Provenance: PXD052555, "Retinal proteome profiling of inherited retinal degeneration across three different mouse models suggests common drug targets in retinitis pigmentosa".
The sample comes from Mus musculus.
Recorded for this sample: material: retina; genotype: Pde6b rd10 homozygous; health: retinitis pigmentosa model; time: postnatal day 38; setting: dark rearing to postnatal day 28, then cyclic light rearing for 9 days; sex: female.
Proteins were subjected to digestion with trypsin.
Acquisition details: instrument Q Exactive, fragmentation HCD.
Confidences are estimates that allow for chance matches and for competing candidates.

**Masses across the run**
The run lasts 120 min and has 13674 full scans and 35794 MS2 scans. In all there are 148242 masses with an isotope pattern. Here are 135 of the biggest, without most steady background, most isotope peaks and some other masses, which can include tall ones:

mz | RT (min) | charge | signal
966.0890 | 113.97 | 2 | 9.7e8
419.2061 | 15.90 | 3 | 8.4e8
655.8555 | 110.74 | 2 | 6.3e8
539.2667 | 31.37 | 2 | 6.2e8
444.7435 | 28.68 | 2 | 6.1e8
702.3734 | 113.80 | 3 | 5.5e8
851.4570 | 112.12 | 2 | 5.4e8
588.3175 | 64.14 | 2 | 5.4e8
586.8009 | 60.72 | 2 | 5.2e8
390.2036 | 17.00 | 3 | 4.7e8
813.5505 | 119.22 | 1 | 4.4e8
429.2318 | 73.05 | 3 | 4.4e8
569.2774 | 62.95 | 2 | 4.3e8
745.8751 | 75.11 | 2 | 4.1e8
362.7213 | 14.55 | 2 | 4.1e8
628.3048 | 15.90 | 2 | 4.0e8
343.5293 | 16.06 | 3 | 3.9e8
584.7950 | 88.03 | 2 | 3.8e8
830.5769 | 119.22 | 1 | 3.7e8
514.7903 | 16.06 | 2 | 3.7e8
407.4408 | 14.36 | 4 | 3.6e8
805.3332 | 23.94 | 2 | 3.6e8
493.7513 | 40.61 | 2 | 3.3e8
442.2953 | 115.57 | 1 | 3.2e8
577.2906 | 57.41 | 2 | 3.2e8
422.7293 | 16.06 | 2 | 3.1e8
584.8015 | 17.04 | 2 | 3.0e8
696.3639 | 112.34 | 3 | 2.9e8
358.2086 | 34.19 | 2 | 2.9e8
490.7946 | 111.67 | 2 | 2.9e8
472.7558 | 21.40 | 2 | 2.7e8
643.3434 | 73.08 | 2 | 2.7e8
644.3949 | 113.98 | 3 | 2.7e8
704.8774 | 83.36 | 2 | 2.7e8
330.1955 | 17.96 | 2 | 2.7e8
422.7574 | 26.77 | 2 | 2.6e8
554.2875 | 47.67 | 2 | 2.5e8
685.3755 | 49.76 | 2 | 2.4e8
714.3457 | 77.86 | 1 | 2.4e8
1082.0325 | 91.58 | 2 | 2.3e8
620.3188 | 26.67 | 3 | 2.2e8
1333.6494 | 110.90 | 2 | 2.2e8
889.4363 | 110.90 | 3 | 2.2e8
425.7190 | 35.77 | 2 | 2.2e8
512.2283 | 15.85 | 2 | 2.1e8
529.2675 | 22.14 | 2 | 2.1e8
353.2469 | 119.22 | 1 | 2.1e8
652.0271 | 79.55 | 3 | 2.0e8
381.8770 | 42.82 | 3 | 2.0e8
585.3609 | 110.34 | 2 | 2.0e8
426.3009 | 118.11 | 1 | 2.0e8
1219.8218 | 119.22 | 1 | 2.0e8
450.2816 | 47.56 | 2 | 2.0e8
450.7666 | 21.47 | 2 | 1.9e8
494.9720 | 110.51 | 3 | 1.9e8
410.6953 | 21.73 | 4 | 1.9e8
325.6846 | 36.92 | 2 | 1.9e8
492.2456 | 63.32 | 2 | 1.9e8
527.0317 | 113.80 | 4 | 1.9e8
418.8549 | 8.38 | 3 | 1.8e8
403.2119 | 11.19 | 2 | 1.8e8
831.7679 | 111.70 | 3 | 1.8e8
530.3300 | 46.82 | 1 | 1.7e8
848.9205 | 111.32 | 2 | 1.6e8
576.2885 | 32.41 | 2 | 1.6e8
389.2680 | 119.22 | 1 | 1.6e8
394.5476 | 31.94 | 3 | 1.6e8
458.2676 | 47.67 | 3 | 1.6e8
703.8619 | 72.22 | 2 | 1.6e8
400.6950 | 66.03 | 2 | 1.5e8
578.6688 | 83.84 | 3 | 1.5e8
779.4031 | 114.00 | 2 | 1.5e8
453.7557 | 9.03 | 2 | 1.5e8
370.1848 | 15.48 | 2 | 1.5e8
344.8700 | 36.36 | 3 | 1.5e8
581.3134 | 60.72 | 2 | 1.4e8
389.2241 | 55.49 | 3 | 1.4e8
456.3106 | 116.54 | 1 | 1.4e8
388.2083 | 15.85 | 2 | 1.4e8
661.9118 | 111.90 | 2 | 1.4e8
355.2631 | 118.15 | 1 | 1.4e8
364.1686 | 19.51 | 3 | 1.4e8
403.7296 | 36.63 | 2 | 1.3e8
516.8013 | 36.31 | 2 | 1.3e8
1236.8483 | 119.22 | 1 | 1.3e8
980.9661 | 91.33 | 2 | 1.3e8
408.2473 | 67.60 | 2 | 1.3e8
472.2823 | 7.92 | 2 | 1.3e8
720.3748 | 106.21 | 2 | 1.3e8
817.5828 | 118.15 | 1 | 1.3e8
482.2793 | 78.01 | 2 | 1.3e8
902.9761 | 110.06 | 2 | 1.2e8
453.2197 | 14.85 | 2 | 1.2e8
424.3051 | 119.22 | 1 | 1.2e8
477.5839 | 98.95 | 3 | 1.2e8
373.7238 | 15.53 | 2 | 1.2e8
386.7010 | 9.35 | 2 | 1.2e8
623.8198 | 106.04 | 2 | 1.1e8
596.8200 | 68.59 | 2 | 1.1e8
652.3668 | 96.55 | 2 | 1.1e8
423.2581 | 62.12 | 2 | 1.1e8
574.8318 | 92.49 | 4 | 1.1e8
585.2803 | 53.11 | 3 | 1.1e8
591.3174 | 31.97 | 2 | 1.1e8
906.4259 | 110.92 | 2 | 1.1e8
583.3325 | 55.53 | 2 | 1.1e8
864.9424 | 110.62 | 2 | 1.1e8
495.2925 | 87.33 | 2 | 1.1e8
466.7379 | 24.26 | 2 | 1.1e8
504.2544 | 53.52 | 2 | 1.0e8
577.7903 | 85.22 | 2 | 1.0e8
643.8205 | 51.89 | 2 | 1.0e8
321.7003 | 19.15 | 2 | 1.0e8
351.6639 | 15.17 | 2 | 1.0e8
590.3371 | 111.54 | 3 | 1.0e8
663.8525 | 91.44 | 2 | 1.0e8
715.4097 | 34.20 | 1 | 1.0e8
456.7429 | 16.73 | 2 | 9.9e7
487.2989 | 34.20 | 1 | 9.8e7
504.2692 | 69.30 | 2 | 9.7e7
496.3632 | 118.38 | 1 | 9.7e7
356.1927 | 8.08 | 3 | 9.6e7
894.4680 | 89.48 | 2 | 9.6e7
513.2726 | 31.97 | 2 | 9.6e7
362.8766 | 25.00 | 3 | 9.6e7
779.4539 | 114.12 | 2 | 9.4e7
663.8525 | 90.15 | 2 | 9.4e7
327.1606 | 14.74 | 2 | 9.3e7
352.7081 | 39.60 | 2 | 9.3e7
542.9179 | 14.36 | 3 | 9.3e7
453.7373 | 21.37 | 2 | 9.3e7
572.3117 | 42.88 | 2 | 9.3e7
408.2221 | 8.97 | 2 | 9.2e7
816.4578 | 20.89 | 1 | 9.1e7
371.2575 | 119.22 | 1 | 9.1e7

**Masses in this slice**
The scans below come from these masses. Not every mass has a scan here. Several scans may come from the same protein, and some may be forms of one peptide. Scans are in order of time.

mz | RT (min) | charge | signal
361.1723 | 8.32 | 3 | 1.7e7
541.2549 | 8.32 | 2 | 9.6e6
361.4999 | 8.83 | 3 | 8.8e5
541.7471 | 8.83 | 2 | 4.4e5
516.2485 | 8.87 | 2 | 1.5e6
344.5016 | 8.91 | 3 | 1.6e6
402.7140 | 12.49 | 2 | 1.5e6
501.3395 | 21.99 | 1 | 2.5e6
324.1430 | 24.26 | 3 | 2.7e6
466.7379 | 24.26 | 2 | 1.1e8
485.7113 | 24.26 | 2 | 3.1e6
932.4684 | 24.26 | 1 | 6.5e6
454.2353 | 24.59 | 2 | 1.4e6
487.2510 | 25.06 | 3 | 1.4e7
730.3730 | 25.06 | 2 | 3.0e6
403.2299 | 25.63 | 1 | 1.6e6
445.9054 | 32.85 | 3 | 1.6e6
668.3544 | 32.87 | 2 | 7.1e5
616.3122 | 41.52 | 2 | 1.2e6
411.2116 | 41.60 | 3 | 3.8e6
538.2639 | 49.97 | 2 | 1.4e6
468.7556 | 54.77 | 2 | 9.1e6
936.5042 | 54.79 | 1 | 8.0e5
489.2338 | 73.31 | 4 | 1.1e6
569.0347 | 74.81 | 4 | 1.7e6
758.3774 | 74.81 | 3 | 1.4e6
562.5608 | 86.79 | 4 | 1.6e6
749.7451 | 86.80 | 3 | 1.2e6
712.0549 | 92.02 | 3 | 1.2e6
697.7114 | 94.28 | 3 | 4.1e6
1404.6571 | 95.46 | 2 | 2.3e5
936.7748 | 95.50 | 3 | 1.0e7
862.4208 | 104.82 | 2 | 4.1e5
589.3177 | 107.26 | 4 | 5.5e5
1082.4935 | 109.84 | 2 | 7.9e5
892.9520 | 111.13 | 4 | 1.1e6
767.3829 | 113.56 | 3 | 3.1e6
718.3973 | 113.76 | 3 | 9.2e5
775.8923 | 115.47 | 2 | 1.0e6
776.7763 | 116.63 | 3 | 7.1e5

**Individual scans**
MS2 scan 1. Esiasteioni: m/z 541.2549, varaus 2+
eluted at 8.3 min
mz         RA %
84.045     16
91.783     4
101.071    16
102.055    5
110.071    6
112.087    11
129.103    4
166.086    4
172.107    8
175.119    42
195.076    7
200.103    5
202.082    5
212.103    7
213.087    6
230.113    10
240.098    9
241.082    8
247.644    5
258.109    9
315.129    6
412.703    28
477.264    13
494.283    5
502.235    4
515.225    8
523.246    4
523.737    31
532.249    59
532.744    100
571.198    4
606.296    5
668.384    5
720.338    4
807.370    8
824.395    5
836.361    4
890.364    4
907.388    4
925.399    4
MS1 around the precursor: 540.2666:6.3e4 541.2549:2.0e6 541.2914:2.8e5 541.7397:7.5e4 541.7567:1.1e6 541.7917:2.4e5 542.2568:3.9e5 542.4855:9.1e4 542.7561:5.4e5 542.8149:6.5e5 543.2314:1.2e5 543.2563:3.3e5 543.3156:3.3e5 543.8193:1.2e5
Peak annotations: 84.045 = Imm-E-H2O, 101.071 = a1, 102.055 = Imm-E, 112.087 = Imm-R-NH3, 175.119 = y1, 202.082 = int. SN, 230.113 = a2, 240.098 = b2-H2O, 241.082 = b2-NH3, 258.109 = b2, 412.703 = y6 2+, 494.283 = y3, 532.249 = prec-H2O 2+, 532.744 = prec-NH3 2+, 571.198 = b5-NH3, 606.296 = y4-NH3, 720.338 = y5-NH3, 807.370 = y6-NH3, 824.395 = y6, 890.364 = b7-NH3, 907.388 = b7
Best hit: QESNEYRR
Posterior probability: 0.90
Alternative assignments: n/a
Protein: Vimentin (Vim, P20152)

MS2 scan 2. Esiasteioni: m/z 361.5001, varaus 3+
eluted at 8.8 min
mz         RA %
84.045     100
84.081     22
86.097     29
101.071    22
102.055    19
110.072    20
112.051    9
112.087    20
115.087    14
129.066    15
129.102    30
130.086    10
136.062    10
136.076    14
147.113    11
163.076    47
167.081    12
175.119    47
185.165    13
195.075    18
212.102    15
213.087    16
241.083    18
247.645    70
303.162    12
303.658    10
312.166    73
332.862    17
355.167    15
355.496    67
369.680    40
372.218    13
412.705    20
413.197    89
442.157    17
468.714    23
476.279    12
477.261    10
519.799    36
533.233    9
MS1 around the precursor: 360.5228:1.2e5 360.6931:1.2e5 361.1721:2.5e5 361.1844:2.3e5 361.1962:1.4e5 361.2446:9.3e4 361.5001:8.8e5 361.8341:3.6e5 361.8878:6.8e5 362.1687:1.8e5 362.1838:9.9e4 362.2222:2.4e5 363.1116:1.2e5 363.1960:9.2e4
Peak annotations: 84.045 = Imm-E-H2O, 101.071 = a1, 102.055 = Imm-E, 112.087 = Imm-R-NH3, 136.076 = Imm-Y, 175.119 = y1, 241.083 = b2-NH3, 247.645 = y3 2+, 303.162 = y4-H2O 2+, 312.166 = y4 2+, 355.496 = prec-H2O 3+, 369.680 = y5 2+, 413.197 = y6 2+, 442.157 = b4-H2O, 468.714 = y7-H2O 2+, 477.261 = y3-NH3
Best hit: QESN(deam)EYRR
Posterior probability: 0.99
Alternative assignments: n/a
Protein: Vimentin (Vim, P20152)

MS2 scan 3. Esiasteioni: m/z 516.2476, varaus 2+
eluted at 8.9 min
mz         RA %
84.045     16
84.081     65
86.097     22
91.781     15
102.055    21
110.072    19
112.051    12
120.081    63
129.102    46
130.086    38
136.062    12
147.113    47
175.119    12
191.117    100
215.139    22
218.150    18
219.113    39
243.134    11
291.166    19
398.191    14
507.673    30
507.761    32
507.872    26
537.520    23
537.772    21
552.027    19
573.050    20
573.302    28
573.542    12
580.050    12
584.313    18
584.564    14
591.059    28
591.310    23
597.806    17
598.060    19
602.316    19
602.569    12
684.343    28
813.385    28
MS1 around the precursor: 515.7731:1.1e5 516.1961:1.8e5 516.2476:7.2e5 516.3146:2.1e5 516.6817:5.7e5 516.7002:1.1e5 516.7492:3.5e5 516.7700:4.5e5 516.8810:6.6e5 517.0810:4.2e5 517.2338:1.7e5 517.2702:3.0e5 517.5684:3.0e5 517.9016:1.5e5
Peak annotations: 84.045 = Imm-E-H2O, 84.081 = Imm-K-NH3, 102.055 = Imm-E, 110.072 = Imm-H, 120.081 = Imm-F, 129.102 = y1-H2O, 130.086 = y1-NH3, 147.113 = y1, 191.117 = a2, 219.113 = b2, 291.166 = y3, 398.191 = y8-H2O 2+, 684.343 = y7, 813.385 = y8
Best hit: AFEGQAHSGK
Posterior probability: 0.90
Alternative assignments: n/a
Protein: Solute carrier family 2, facilitated glucose transporter member 3 (Slc2a3, P32037)

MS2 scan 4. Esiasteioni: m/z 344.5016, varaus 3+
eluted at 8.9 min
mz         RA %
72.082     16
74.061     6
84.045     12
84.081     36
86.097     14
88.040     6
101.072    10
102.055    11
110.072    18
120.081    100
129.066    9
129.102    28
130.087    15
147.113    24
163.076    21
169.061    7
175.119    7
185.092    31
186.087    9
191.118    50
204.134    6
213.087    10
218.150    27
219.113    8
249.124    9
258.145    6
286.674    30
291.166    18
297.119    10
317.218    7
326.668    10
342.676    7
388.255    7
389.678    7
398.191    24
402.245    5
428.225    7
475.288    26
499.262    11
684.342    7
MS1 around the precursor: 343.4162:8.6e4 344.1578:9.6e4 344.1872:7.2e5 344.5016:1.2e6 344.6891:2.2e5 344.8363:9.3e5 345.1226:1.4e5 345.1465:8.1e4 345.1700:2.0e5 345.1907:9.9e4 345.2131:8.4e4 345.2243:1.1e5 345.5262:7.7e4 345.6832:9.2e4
Same neutral mass as scan 3, at another charge and at about the same time. Recurring here: that scan's b2, y1, y3 and y7.
Peak annotations: 74.061 = y1 2+, 84.045 = Imm-E-H2O, 84.081 = Imm-K-NH3, 101.072 = Imm-Q, 102.055 = Imm-E, 110.072 = Imm-H, 120.081 = Imm-F, 129.102 = y1-H2O, 130.087 = y1-NH3, 147.113 = y1, 186.087 = int. GQ, 191.118 = a2, 204.134 = y2, 219.113 = b2, 291.166 = y3, 342.676 = y7 2+, 398.191 = y8-H2O 2+, 428.225 = y4, 499.262 = y5, 684.342 = y7
Best hit: AFEGQAHSGK
Posterior probability: 0.99
Alternative assignments: n/a
Protein: Solute carrier family 2, facilitated glucose transporter member 3 (Slc2a3, P32037)

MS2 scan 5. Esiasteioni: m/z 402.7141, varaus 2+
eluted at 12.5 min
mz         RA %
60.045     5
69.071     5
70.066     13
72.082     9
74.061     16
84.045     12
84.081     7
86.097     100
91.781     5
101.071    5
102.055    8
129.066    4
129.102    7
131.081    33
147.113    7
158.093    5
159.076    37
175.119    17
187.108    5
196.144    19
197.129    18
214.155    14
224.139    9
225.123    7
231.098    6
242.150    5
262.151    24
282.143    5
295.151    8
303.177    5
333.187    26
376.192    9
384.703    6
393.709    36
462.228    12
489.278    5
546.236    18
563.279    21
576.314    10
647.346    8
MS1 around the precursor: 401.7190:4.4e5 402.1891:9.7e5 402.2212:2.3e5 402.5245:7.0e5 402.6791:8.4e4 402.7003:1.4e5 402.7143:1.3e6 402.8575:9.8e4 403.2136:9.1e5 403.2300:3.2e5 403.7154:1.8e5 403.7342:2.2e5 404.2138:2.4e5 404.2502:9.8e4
Peak annotations: 74.061 = Imm-T, 84.045 = Imm-E-H2O, 86.097 = Imm-L/I, 101.071 = a1, 102.055 = Imm-E, 131.081 = int. GT-CO, 158.093 = y1-NH3, 159.076 = int. GT, 175.119 = y1, 214.155 = a2, 224.139 = b2-H2O, 225.123 = b2-NH3, 231.098 = int. TE, 242.150 = b2, 282.143 = y5 2+, 333.187 = y3, 393.709 = prec-H2O 2+, 462.228 = y4, 563.279 = y5
Best hit: QLTEGTR
Posterior probability: 0.60
Alternative assignments: n/a
Protein: Myc box-dependent-interacting protein 1 (Bin1, O08539), if the peptide is right

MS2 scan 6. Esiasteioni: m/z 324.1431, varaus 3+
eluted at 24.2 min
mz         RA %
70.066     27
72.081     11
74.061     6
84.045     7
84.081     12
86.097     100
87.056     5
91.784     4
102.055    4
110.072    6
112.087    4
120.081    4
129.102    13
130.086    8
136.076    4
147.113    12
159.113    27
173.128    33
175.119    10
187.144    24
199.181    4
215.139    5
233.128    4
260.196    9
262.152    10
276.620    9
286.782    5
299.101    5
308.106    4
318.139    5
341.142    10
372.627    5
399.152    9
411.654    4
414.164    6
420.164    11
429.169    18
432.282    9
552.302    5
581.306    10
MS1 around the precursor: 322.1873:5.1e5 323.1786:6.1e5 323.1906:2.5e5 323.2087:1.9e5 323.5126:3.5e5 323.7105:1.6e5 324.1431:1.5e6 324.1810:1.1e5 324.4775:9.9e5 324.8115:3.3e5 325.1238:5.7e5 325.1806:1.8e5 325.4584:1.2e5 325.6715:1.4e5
Peak annotations: 84.045 = Imm-E-H2O, 86.097 = Imm-L/I, 102.055 = Imm-E, 112.087 = Imm-R-NH3, 175.119 = y1, 199.181 = a2, 262.152 = y2, 299.101 = y5-H2O 2+, 308.106 = y5 2+, 318.139 = prec-H2O 3+, 372.627 = y6 2+, 420.164 = y7-H2O 2+, 429.169 = y7 2+
Best hit: LLEGEESR with a calcium ion in place of two protons (+37.947 Da); the site is not settled
Posterior probability: 0.90
Alternative assignments: n/a
Protein: Vimentin (Vim, P20152) (or a close relative)

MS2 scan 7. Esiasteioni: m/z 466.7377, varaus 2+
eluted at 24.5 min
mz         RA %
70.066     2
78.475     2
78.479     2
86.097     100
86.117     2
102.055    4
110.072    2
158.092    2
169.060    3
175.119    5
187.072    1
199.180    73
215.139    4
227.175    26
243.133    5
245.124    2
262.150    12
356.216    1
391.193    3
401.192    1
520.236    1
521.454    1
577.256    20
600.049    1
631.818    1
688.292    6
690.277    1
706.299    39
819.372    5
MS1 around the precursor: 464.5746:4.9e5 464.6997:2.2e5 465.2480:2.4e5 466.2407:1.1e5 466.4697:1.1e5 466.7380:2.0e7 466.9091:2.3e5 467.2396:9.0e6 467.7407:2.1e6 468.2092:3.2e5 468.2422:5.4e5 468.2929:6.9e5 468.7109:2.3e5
Peak annotations: 86.097 = Imm-L/I, 102.055 = Imm-E, 158.092 = y1-NH3, 169.060 = int. EG-H2O, 175.119 = y1, 187.072 = int. EG, 199.180 = a2, 215.139 = int. LE-CO, 227.175 = b2, 243.133 = int. LE, 245.124 = y2-NH3, 262.150 = y2, 356.216 = b3, 391.193 = y3, 401.192 = y7-H2O 2+, 520.236 = y4, 577.256 = y5, 688.292 = y6-H2O, 706.299 = y6
Best hit: LLEGEESR
Posterior probability: 0.99
Alternative assignments: n/a
Protein: Vimentin (Vim, P20152) (or a close relative)

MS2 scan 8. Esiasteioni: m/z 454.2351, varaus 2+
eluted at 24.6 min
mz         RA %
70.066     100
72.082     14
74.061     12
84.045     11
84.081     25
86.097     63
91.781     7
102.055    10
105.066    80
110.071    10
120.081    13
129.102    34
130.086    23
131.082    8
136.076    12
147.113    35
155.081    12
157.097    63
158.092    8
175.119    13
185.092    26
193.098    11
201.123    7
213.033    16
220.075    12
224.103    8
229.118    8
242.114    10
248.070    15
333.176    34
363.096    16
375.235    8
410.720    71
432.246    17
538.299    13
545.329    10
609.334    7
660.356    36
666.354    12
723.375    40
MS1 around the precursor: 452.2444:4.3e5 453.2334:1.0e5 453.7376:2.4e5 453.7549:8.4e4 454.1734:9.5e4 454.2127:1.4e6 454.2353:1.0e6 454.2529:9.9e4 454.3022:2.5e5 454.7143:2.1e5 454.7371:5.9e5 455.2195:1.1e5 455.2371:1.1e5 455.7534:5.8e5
Peak annotations: 70.066 = Imm-P, 72.082 = Imm-V, 74.061 = Imm-T, 136.076 = Imm-Y, 155.081 = int. PG, 157.097 = a2, 158.092 = y1-NH3, 175.119 = y1, 185.092 = b2, 201.123 = int. VT, 224.103 = b3-H2O, 242.114 = b3, 375.235 = y3, 410.720 = y8 2+, 538.299 = y4, 609.334 = y5, 666.354 = y6, 723.375 = y7
Best hit: SPGGAYVTR
Posterior probability: 0.99
Alternative assignments: n/a
Protein: Vimentin (Vim, P20152)

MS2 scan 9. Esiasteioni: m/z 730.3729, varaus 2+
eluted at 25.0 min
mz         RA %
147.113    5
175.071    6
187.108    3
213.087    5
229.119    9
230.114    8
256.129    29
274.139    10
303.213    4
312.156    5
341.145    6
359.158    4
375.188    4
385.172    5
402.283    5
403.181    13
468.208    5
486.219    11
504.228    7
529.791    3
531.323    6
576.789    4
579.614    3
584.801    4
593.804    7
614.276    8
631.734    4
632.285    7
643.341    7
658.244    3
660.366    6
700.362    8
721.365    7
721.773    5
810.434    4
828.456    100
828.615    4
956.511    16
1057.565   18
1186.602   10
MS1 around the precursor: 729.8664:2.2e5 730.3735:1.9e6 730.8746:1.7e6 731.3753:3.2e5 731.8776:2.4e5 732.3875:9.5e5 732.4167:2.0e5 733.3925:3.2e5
Peak annotations: 147.113 = y1, 175.071 = b2, 187.108 = int. SV, 229.119 = int. VE, 230.114 = int. TQ, 256.129 = b3-H2O, 274.139 = b3, 303.213 = y2, 341.145 = int. ETQ-H2O, 359.158 = int. ETQ, 375.188 = a4, 385.172 = b4-H2O, 402.283 = y3, 403.181 = b4, 486.219 = b5-H2O, 504.228 = b5, 531.323 = y4, 584.801 = y10-H2O 2+, 593.804 = y10 2+, 614.276 = b6-H2O, 632.285 = b6, 643.341 = y11 2+, 660.366 = y5, 721.365 = prec-H2O 2+, 828.456 = y7, 956.511 = y8, 1057.565 = y9, 1186.602 = y10
Best hit: SSVETQPAEEVRK
Posterior probability: 0.99
Alternative assignments: n/a
Protein: Band 4.1-like protein 2 (Epb41l2, O70318)

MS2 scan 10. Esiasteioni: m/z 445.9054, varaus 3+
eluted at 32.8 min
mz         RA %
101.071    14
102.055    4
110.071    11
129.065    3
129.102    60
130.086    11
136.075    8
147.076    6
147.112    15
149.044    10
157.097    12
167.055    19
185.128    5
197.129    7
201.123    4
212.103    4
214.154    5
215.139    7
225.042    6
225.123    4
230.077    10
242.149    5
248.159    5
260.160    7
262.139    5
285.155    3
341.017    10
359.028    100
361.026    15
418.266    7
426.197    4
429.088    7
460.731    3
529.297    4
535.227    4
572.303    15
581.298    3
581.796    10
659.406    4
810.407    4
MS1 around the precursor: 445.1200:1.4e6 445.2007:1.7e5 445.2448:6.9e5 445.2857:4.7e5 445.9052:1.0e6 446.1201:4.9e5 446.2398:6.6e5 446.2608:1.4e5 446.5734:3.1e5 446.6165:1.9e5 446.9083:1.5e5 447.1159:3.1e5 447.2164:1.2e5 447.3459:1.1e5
Peak annotations: 101.071 = Imm-Q, 110.071 = Imm-H, 129.102 = a2, 130.086 = y1-NH3, 147.112 = y1, 157.097 = b2, 262.139 = y2, 285.155 = b3, 426.197 = int. PNVD, 460.731 = y8-H2O 2+, 572.303 = y5, 581.298 = y10-H2O 2+, 581.796 = y10-NH3 2+, 810.407 = y7
Best hit: GVQLQTHPNVDK
Posterior probability: 0.99
Alternative assignments: n/a
Protein: Coatomer subunit delta (Arcn1, Q5XJY5)

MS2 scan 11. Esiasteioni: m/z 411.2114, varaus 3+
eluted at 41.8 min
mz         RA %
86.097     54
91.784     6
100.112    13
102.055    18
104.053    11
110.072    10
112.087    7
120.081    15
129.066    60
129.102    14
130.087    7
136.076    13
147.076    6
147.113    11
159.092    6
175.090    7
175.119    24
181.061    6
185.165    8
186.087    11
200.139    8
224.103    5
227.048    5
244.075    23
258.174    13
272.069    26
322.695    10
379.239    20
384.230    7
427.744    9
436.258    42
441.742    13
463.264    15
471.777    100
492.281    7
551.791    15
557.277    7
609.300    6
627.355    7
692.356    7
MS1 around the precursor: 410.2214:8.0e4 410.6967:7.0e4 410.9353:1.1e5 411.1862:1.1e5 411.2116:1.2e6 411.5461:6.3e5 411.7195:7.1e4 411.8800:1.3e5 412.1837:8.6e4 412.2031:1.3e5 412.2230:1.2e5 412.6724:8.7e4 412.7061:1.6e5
Peak annotations: 86.097 = Imm-L/I, 102.055 = a1, 112.087 = Imm-R-NH3, 175.119 = y1, 186.087 = int. AN, 258.174 = y4 2+, 272.069 = b2-H2O, 322.695 = y5 2+, 379.239 = y6 2+, 427.744 = y7-NH3 2+, 436.258 = y7 2+, 463.264 = y8-NH3 2+, 471.777 = y8 2+, 551.791 = y9 2+, 627.355 = y5-NH3
Best hit: EC(cam)ANIEALRR
Posterior probability: 0.99
Alternative assignments: n/a
Protein: 5,6-dihydroxyindole-2-carboxylic acid oxidase (Tyrp1, P07147)

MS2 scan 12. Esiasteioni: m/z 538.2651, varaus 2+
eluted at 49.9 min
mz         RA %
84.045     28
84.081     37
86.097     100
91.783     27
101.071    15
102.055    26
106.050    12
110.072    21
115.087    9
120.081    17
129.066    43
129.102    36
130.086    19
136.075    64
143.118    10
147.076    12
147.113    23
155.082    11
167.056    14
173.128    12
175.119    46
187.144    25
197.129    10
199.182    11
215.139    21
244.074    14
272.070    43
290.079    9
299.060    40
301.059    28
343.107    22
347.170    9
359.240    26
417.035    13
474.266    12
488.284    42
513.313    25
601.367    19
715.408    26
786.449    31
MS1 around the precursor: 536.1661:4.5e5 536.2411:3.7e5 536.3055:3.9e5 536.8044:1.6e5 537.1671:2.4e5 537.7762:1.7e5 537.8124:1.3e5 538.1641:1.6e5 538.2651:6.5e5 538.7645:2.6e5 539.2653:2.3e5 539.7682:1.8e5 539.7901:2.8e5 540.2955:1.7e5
Peak annotations: 84.045 = Imm-E-H2O, 86.097 = Imm-L/I, 102.055 = a1, 175.119 = y1, 272.070 = b2-H2O, 290.079 = b2, 343.107 = b3-H2O, 359.240 = y3, 488.284 = y4, 601.367 = y5, 715.408 = y6, 786.449 = y7
Best hit: EC(cam)ANIEALR
Posterior probability: 0.99
Alternative assignments: n/a
Protein: 5,6-dihydroxyindole-2-carboxylic acid oxidase (Tyrp1, P07147)

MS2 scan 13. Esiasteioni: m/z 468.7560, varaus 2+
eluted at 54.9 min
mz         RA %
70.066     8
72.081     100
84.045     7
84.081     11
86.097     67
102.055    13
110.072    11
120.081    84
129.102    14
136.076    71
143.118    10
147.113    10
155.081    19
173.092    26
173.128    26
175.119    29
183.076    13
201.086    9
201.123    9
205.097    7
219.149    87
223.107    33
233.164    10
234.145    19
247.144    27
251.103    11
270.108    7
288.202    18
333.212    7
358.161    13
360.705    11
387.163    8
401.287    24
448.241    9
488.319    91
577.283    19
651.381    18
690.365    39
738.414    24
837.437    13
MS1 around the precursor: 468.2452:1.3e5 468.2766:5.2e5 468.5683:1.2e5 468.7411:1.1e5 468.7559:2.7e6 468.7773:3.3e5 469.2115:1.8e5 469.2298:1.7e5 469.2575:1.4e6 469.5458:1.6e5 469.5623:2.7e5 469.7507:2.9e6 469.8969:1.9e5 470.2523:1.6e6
Peak annotations: 72.081 = Imm-V, 84.045 = Imm-E-H2O, 84.081 = Imm-K-NH3, 86.097 = Imm-L/I, 102.055 = Imm-E, 120.081 = Imm-F, 129.102 = y1-H2O, 147.113 = y1, 219.149 = a2, 234.145 = y2, 247.144 = b2, 333.212 = y3, 358.161 = int. IED, 448.241 = y4, 577.283 = y5, 690.365 = y6, 837.437 = y7
Best hit: VFIEDVSK
Posterior probability: 0.99
Alternative assignments: n/a
Protein: Argininosuccinate synthase (Ass1, P16460)

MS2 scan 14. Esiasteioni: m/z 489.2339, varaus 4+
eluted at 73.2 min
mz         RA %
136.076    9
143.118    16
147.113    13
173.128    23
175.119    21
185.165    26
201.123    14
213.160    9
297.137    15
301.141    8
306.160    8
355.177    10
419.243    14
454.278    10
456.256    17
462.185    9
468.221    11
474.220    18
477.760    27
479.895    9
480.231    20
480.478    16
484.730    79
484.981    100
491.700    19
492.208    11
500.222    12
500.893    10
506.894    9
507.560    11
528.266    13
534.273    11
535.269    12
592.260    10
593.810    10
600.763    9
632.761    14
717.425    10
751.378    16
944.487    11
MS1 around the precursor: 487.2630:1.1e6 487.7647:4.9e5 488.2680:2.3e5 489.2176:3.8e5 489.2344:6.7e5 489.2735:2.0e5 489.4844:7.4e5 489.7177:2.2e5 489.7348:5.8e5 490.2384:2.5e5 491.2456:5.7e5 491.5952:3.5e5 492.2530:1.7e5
Peak annotations: 175.119 = y1, 306.160 = y2, 419.243 = y3, 456.256 = b4, 474.220 = b12 3+, 484.730 = prec-H2O 4+, 484.981 = prec-NH3 4+, 491.700 = y8-NH3 2+, 500.222 = y8 2+, 534.273 = y4, 535.269 = b9 2+
Best hit: ARVEVERDNLAEDIMR with a calcium ion in place of two protons (+37.947 Da); the site is not settled
Posterior probability: 0.40
Alternative assignments: n/a
Protein: Vimentin (Vim, P20152), if the peptide is right

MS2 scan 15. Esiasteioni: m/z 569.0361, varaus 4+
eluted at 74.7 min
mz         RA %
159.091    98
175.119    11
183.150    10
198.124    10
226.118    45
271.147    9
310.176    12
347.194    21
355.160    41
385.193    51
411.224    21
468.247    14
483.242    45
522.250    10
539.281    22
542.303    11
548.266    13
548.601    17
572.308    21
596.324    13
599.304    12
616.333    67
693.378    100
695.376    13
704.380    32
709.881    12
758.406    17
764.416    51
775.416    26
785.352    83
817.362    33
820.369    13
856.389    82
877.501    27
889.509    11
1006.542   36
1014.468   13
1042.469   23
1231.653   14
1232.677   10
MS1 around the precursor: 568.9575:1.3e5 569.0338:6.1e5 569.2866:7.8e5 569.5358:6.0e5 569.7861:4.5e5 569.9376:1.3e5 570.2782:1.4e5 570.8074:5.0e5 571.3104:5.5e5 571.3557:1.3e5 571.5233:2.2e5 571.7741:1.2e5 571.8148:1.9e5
Peak annotations: 159.091 = Imm-W, 175.119 = y1, 198.124 = int. PQ-CO, 226.118 = int. PQ, 347.194 = y6 2+, 355.160 = int. PQE, 385.193 = b3, 411.224 = y11 3+, 468.247 = int. PQEL, 483.242 = y4, 539.281 = int. PQELA, 596.324 = y5, 616.333 = y11 2+, 693.378 = y6, 764.416 = y7, 785.352 = b7, 856.389 = b8, 877.501 = y8, 1006.542 = y9, 1014.468 = a9, 1042.469 = b9, 1231.653 = y11
Best hit: RNNPSTDAWPQELAPIGHNR
Posterior probability: 0.99
Alternative assignments: n/a
Protein: L-dopachrome tautomerase (Dct, P29812)

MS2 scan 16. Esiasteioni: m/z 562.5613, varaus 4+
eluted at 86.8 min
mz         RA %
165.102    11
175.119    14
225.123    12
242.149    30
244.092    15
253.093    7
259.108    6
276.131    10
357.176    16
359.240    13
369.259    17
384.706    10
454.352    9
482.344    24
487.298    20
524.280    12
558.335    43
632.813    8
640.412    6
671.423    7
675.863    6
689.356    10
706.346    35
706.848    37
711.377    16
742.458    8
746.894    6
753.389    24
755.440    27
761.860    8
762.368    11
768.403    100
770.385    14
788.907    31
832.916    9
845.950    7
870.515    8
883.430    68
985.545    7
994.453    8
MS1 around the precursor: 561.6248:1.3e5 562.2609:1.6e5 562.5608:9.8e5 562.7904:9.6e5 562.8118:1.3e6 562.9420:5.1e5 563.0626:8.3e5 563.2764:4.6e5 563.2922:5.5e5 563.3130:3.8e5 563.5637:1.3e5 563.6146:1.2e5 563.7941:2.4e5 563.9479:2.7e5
Peak annotations: 175.119 = y1, 244.092 = int. DQ, 253.093 = int. DH, 359.240 = y3, 369.259 = b3, 454.352 = a4, 482.344 = b4, 487.298 = y4, 558.335 = y5, 640.412 = b6, 671.423 = y6, 675.863 = y12 2+, 689.356 = b13 2+, 711.377 = y13 2+, 742.458 = y7, 746.894 = y14 2+, 753.389 = b14 2+, 755.440 = b7, 788.907 = b15 2+, 832.916 = y16 2+, 870.515 = y8, 985.545 = y9
Best hit: RIVITGDAALDHDQALAQAIR
Posterior probability: 0.99
Alternative assignments: n/a
Protein: Band 4.1-like protein 2 (Epb41l2, O70318)
Probable second peptide in the scan: LQDPFSVYR (2+), giving 242.149 = b2, 357.176 = b3, 524.280 = y4, 768.403 = y6, 883.430 = y7

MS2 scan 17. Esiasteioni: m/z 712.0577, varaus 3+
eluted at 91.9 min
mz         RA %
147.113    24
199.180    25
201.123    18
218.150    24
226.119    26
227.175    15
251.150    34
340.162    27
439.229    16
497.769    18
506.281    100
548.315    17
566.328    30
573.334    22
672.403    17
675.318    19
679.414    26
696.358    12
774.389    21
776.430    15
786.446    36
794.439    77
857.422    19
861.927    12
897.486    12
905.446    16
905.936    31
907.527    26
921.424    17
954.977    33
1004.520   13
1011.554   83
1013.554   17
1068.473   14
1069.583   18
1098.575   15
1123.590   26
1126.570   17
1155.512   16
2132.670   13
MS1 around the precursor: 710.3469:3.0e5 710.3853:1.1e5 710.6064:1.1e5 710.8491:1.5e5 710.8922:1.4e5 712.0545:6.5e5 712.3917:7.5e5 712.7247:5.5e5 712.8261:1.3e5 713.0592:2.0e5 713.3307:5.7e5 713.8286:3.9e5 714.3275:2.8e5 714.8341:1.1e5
Peak annotations: 147.113 = y1, 199.180 = int. LL-CO, 201.123 = y2-NH3, 218.150 = y2, 226.119 = int. PQ, 227.175 = int. LL, 251.150 = b2, 340.162 = int. HTT, 439.229 = int. PQNV, 497.769 = y9-NH3 2+, 506.281 = y9 2+, 548.315 = b5-H2O, 566.328 = b5, 573.334 = y5, 672.403 = y6, 679.414 = b6, 776.430 = b7-H2O, 786.446 = y7, 794.439 = b7, 897.486 = y8-NH3, 907.527 = b8, 1011.554 = y9, 1123.590 = b10
Best hit: LHTTLLDITDPQNVQQVAK
Posterior probability: 0.99
Alternative assignments: n/a
Protein: Retinol dehydrogenase 5 (Rdh5, O55240)

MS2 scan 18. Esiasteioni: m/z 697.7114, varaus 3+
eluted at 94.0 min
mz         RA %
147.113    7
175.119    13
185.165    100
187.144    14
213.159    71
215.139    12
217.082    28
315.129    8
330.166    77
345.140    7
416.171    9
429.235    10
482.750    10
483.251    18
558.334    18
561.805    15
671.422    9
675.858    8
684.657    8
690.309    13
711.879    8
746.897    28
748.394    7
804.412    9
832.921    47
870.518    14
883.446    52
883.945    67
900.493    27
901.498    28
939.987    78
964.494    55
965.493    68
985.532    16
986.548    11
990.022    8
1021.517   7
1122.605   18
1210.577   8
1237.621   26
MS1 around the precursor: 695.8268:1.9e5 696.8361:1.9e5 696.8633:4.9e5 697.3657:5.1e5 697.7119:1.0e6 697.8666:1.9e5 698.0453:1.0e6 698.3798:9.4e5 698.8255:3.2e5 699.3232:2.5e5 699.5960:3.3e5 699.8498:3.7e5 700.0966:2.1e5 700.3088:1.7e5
Relative to scan 16, the neutral mass is about 156.10 Da lighter. The peaks in common include scan 16's y1, y5, y6, y8, y9, y12 2+, y14 2+ and y16 2+. Moved by the same mass: that scan's b3 to 213.159 (b2 here).
Peak annotations: 175.119 = y1, 185.165 = a2, 187.144 = int. IT-CO, 213.159 = b2, 215.139 = int. IT, 315.129 = int. DQA, 345.140 = int. TGDA, 558.334 = y5, 561.805 = y10 2+, 671.422 = y6, 675.858 = y12 2+, 746.897 = y14 2+, 804.412 = y15 2+, 832.921 = y16 2+, 870.518 = y8, 883.446 = y17 2+, 883.945 = y17 2+ 13C, 939.987 = y18 2+, 985.532 = y9, 1122.605 = y10, 1237.621 = y11
Best hit: IVITGDAALDHDQALAQAIR
Posterior probability: 0.99
Alternative assignments: n/a
Protein: Band 4.1-like protein 2 (Epb41l2, O70318)

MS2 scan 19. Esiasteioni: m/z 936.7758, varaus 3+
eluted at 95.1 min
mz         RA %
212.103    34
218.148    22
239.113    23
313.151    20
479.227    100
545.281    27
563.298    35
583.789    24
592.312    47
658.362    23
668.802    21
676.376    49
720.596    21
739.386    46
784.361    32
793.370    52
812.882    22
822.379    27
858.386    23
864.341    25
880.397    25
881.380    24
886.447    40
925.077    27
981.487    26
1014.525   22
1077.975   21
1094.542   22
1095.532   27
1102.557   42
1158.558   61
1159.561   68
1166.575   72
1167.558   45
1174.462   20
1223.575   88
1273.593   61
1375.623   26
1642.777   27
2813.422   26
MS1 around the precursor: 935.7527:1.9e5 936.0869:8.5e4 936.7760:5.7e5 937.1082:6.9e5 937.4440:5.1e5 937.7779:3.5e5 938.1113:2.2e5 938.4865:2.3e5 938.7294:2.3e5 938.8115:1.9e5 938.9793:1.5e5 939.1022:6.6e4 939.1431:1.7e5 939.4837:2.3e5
Peak annotations: 212.103 = int. PN, 218.148 = y2, 239.113 = b2, 313.151 = int. PNT, 479.227 = y4, 545.281 = b6-H2O, 563.298 = b6, 583.789 = b12 2+, 592.312 = y5, 658.362 = b7-H2O, 676.376 = b7, 739.386 = y6, 784.361 = y14-H2O 2+, 793.370 = y14 2+, 812.882 = y15-H2O 2+, 886.447 = y7, 981.487 = b10, 1014.525 = y8, 1095.532 = b11, 1158.558 = y10, 1159.561 = y10 13C, 1166.575 = b12, 1223.575 = b13, 1273.593 = y11, 1642.777 = y15
Best hit: HTGPGILSM(ox)ANAGPNTN(deam)GSQFFIC(cam)TAK
Posterior probability: 0.95
Alternative assignments: n/a
Protein: Peptidyl-prolyl cis-trans isomerase A (Ppia, P17742)

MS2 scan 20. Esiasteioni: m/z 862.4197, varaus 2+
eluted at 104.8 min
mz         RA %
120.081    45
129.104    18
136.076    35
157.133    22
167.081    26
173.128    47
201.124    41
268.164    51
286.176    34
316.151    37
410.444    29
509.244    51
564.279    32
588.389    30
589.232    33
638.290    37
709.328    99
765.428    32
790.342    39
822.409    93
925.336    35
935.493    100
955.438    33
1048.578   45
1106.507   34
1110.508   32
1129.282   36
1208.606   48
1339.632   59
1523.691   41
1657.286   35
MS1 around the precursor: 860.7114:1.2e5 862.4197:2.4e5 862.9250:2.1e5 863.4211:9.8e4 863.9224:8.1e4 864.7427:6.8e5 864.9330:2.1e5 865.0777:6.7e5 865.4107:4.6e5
Peak annotations: 136.076 = Imm-Y, 173.128 = a2, 201.124 = b2, 316.151 = b3, 509.244 = y4, 638.290 = y5, 709.328 = y6, 822.409 = y7, 935.493 = y8, 1048.578 = y9, 1208.606 = y10, 1523.691 = y13
Best hit: TVDEAC(cam)LLLAEYNGR
Posterior probability: 0.99
Alternative assignments: n/a
Protein: Regulation of nuclear pre-mRNA domain-containing protein 1B (Rprd1b, Q9CSU0)

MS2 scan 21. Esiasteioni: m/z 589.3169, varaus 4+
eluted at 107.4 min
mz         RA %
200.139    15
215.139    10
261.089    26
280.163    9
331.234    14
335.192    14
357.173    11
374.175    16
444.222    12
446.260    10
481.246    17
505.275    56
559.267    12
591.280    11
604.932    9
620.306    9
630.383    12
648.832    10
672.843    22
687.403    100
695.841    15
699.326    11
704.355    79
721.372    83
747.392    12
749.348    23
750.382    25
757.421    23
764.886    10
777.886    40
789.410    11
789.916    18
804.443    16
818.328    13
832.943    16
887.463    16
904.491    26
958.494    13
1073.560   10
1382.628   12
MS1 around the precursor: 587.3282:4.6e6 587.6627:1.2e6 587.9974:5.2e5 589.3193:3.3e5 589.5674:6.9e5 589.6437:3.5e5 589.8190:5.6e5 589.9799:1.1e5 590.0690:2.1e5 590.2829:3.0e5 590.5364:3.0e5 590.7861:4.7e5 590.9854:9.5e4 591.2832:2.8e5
Peak annotations: 200.139 = a2, 331.234 = y3, 446.260 = y4, 630.383 = y6, 687.403 = y7, 695.841 = b12-NH3 2+, 704.355 = b12 2+, 777.886 = b13 2+
Best hit: NIHSLTAQEREQFLGALDLAK
Posterior probability: 0.90
Alternative assignments: n/a
Protein: L-dopachrome tautomerase (Dct, P29812)

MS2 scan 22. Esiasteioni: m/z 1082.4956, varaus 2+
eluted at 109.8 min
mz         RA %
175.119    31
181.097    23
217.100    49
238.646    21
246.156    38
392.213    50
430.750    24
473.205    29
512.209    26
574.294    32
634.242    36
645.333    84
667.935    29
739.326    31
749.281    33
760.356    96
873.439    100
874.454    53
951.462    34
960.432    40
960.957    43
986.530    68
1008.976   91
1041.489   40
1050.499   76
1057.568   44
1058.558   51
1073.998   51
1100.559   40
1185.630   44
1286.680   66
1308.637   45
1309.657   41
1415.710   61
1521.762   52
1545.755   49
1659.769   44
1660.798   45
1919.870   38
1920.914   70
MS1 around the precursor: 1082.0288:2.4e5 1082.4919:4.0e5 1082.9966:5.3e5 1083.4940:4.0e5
Peak annotations: 175.119 = y1, 181.097 = b2-CH4SO, 217.100 = a2, 246.156 = y2, 473.205 = int. PPYD, 574.294 = y5, 645.333 = y6, 749.281 = b6, 760.356 = y7, 873.439 = y8, 951.462 = y17-H2O 2+, 986.530 = y9, 1008.976 = y18 2+, 1050.499 = prec-CH4SO 2+, 1057.568 = y10, 1073.998 = prec-NH3 2+, 1185.630 = y11, 1286.680 = y12, 1415.710 = y13, 1659.769 = y15, 1919.870 = y17
Best hit: M(ox)PPYDEETQAIIDAAQEAR
Posterior probability: 0.99
Alternative assignments: n/a
Protein: Glucosidase 2 subunit beta (Prkcsh, O08795)

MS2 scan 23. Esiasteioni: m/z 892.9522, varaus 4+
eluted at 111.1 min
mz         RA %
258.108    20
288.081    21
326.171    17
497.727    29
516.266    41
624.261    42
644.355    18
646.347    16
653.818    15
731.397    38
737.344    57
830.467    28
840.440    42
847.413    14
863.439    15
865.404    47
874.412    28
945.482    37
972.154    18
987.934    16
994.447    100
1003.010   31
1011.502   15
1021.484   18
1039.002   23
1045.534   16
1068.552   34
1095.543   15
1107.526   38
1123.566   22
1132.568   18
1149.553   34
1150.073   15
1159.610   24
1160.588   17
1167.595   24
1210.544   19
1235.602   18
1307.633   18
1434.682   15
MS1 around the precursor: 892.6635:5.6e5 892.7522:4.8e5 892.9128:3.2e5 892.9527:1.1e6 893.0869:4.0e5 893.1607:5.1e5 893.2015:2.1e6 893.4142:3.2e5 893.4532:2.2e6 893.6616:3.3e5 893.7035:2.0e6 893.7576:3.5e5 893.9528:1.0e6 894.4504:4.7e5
Peak annotations: 258.108 = int. QE, 326.171 = int. PDL, 497.727 = b8 2+, 516.266 = y5, 624.261 = b5, 644.355 = y6, 653.818 = b11 2+, 731.397 = y7, 737.344 = b6, 830.467 = y8, 865.404 = b7, 945.482 = y9, 994.447 = b8, 1003.010 = y18-NH3 2+, 1011.502 = y18 2+, 1068.552 = y28 3+, 1107.526 = b9, 1123.566 = y20-NH3 2+, 1160.588 = b30 3+, 1167.595 = y21 2+, 1235.602 = b10, 1434.682 = b12
Best hit: LHDEEIQELQAQIQEQHVQIDVDVSKPDLTA
Posterior probability: 0.99
Alternative assignments: n/a
Protein: Vimentin (Vim, P20152)

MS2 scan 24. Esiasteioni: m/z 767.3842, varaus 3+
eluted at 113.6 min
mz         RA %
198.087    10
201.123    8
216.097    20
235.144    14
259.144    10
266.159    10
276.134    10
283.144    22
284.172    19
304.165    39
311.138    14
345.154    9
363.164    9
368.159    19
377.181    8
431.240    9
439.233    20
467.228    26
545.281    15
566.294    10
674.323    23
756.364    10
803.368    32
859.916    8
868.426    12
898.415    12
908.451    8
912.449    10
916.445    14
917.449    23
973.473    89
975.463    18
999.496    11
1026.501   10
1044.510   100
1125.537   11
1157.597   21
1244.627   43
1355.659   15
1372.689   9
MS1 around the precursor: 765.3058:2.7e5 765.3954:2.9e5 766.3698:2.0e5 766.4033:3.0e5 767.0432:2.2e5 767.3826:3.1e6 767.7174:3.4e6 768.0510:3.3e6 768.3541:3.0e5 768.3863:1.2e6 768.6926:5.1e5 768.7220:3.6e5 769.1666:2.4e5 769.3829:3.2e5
Peak annotations: 198.087 = int. NT-H2O, 201.123 = int. SI, 216.097 = int. NT, 266.159 = y2-H2O, 276.134 = int. FQ, 283.144 = int. FY-CO, 284.172 = y2, 304.165 = b3, 311.138 = int. FY, 345.154 = int. NTF-H2O, 363.164 = int. NTF, 368.159 = int. GFY, 377.181 = int. YVN, 431.240 = y3, 439.233 = a4, 467.228 = b4, 545.281 = y4, 566.294 = b5, 674.323 = y5, 803.368 = y6, 908.451 = y16-H2O 2+, 916.445 = y7, 917.449 = y16 2+, 973.473 = y8, 1026.501 = y9-H2O, 1044.510 = y9, 1125.537 = b10-H2O, 1157.597 = y10, 1244.627 = y11, 1355.659 = y12-NH3, 1372.689 = y12
Best hit: VGFYVNTFQSIAGLEENFHK
Posterior probability: 0.99
Alternative assignments: n/a
Protein: Myc box-dependent-interacting protein 1 (Bin1, O08539)

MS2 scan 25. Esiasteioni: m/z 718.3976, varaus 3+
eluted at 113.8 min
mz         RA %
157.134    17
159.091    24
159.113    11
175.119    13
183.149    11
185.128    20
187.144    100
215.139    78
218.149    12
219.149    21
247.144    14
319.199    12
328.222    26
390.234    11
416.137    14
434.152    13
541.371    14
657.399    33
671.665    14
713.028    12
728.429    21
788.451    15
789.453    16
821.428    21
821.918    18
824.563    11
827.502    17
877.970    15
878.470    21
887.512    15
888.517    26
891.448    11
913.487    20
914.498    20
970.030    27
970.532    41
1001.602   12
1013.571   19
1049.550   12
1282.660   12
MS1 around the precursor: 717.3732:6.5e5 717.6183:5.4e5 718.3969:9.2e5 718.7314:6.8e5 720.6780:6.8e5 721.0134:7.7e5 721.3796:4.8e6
Peak annotations: 157.134 = int. LA-CO, 159.091 = Imm-W, 185.128 = int. LA, 187.144 = a2, 215.139 = b2, 218.149 = y2, 319.199 = y3, 328.222 = b3, 390.234 = y4, 657.399 = y7, 728.429 = y8, 821.428 = y15 2+, 827.502 = y9, 877.970 = y16 2+, 878.470 = y16 2+ 13C, 913.487 = y17 2+, 970.030 = y18 2+, 970.532 = y18 2+ 13C, 1013.571 = y10
Best hit: TLLALFTDHQWVAPAVATAK
Posterior probability: 0.99
Alternative assignments: n/a
Protein: Neuroligin-2 (Nlgn2, Q69ZK9)

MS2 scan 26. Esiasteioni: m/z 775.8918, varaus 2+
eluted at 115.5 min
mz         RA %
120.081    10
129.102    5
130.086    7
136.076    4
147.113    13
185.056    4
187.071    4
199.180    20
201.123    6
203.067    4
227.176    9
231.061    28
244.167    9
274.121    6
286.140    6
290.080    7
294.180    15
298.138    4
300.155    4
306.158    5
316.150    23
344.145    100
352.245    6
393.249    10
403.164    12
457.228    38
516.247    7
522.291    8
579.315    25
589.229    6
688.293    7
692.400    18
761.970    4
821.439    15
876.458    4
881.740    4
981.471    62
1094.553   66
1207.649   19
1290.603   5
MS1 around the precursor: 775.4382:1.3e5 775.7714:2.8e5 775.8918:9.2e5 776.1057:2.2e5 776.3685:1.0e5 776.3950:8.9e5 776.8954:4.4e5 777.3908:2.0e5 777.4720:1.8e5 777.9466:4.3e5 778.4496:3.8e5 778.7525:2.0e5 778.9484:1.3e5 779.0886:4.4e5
Peak annotations: 120.081 = Imm-F, 129.102 = y1-H2O, 130.086 = y1-NH3, 147.113 = y1, 187.071 = int. GE, 199.180 = int. II-CO, 203.067 = a2, 227.176 = int. II, 231.061 = b2, 274.121 = int. IC(cam), 286.140 = int. GEV, 290.080 = int. C(cam)E, 294.180 = y2, 300.155 = int. EIG, 316.150 = a3, 344.145 = b3, 393.249 = y3, 403.164 = int. IC(cam)E, 457.228 = b4, 516.247 = int. IIC(cam)E, 522.291 = y4, 579.315 = y5, 692.400 = y6, 821.439 = y7, 981.471 = y8, 1094.553 = y9, 1207.649 = y10
Best hit: DDIIIC(cam)EIGEVFK
Posterior probability: 0.99
Alternative assignments: n/a
Protein: Sorting and assembly machinery component 50 homolog (Samm50, Q8BGH2)

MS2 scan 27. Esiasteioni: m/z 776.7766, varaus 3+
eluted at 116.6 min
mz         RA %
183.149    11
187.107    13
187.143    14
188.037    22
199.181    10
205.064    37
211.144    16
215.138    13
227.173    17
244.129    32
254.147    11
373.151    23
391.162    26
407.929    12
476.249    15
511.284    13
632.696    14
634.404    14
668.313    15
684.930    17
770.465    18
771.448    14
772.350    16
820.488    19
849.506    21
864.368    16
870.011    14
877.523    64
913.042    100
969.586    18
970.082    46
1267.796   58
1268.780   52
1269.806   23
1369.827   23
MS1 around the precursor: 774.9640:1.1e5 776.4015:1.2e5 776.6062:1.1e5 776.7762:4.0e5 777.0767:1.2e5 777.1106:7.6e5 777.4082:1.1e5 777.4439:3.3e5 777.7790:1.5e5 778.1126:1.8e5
Peak annotations: 187.107 = b2, 187.143 = int. IT-CO, 205.064 = int. GM(ox), 215.138 = int. IT, 244.129 = b3, 373.151 = b4-H2O, 391.162 = b4, 634.404 = y11 2+, 684.930 = y12 2+, 820.488 = y15 2+, 877.523 = y17 2+, 913.042 = y18 2+, 969.586 = y19 2+, 1267.796 = y11
Best hit: SVGM(ox)IAGGTGITPMLQVIRAVLK
Posterior probability: 0.90
Alternative assignments: n/a
Protein: NADH-cytochrome b5 reductase 3 (Cyb5r3, Q9DCN2)

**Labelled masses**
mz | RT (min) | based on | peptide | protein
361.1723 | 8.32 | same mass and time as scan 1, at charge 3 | QESNEYRR | Vim
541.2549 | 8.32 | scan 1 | QESNEYRR | Vim
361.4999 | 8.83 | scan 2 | QESN(deam)EYRR | Vim
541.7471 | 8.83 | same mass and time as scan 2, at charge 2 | QESN(deam)EYRR | Vim
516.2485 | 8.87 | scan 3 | AFEGQAHSGK | Slc2a3
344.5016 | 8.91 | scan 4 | AFEGQAHSGK | Slc2a3
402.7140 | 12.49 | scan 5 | QLTEGTR (uncertain) | Bin1, if the peptide is right
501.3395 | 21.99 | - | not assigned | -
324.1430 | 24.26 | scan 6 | LLEGEESR and a calcium ion in place of two protons (+37.947 Da), position not fixed by the fragments | Vim (or a close relative)
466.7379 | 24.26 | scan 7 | LLEGEESR | Vim (or a close relative)
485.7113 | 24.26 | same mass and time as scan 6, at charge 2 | LLEGEESR with a calcium ion in place of two protons (+37.947 Da) (unlocalised) | Vim (or a close relative)
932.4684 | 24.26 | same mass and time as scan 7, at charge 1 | LLEGEESR | Vim (or a close relative)
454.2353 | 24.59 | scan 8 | SPGGAYVTR | Vim
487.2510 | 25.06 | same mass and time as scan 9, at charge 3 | SSVETQPAEEVRK | Epb41l2
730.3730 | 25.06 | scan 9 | SSVETQPAEEVRK | Epb41l2
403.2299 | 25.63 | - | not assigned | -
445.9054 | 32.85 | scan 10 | GVQLQTHPNVDK | Arcn1
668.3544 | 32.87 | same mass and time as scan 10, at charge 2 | GVQLQTHPNVDK | Arcn1
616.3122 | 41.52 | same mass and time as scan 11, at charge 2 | EC(cam)ANIEALRR | Tyrp1
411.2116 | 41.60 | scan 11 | EC(cam)ANIEALRR | Tyrp1
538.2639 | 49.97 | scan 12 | EC(cam)ANIEALR | Tyrp1
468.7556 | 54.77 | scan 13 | VFIEDVSK | Ass1
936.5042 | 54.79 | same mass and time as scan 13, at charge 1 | VFIEDVSK | Ass1
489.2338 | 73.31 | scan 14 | ARVEVERDNLAEDIMR, carrying a calcium ion in place of two protons (+37.947 Da) at an undetermined site (only a guess) | Vim, if the peptide is right
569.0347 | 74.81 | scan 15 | RNNPSTDAWPQELAPIGHNR | Dct
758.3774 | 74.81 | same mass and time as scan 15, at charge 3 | RNNPSTDAWPQELAPIGHNR | Dct
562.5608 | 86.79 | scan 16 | RIVITGDAALDHDQALAQAIR | Epb41l2
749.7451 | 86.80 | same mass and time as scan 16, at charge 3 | RIVITGDAALDHDQALAQAIR | Epb41l2
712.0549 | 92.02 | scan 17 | LHTTLLDITDPQNVQQVAK | Rdh5
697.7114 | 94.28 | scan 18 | IVITGDAALDHDQALAQAIR | Epb41l2
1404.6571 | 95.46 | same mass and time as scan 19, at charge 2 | HTGPGILSM(ox)ANAGPNTN(deam)GSQFFIC(cam)TAK | Ppia
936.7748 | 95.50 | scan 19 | HTGPGILSM(ox)ANAGPNTN(deam)GSQFFIC(cam)TAK | Ppia
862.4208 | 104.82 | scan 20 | TVDEAC(cam)LLLAEYNGR | Rprd1b
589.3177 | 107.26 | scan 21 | NIHSLTAQEREQFLGALDLAK | Dct
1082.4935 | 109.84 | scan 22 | M(ox)PPYDEETQAIIDAAQEAR | Prkcsh
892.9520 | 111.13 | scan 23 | LHDEEIQELQAQIQEQHVQIDVDVSKPDLTA | Vim
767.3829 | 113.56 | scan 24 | VGFYVNTFQSIAGLEENFHK | Bin1
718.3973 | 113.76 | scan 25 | TLLALFTDHQWVAPAVATAK | Nlgn2
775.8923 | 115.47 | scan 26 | DDIIIC(cam)EIGEVFK | Samm50
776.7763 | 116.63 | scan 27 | SVGM(ox)IAGGTGITPMLQVIRAVLK | Cyb5r3

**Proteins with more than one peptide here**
- Scans 1, 2, 6, 7, 8 and 23: 4 peptides of Vimentin (Vim, P20152). These scans cover residues 56-64, 237-267, 314-321 and 403-410 of its 466 residues. 1 of the peptides could also come from a close relative. Scan 14 may belong here too.
- Scans 9, 16 and 18: 3 peptides of Band 4.1-like protein 2 (Epb41l2, O70318). These scans cover residues 152-164 and 940-960 of its 988 residues.
- Scans 11 and 12: 2 peptides of 5,6-dihydroxyindole-2-carboxylic acid oxidase (Tyrp1, P07147). These scans cover residues 29-38 of its 537 residues.
- Scans 15 and 21: 2 peptides of L-dopachrome tautomerase (Dct, P29812). These scans cover residues 129-149 and 409-428 of its 517 residues.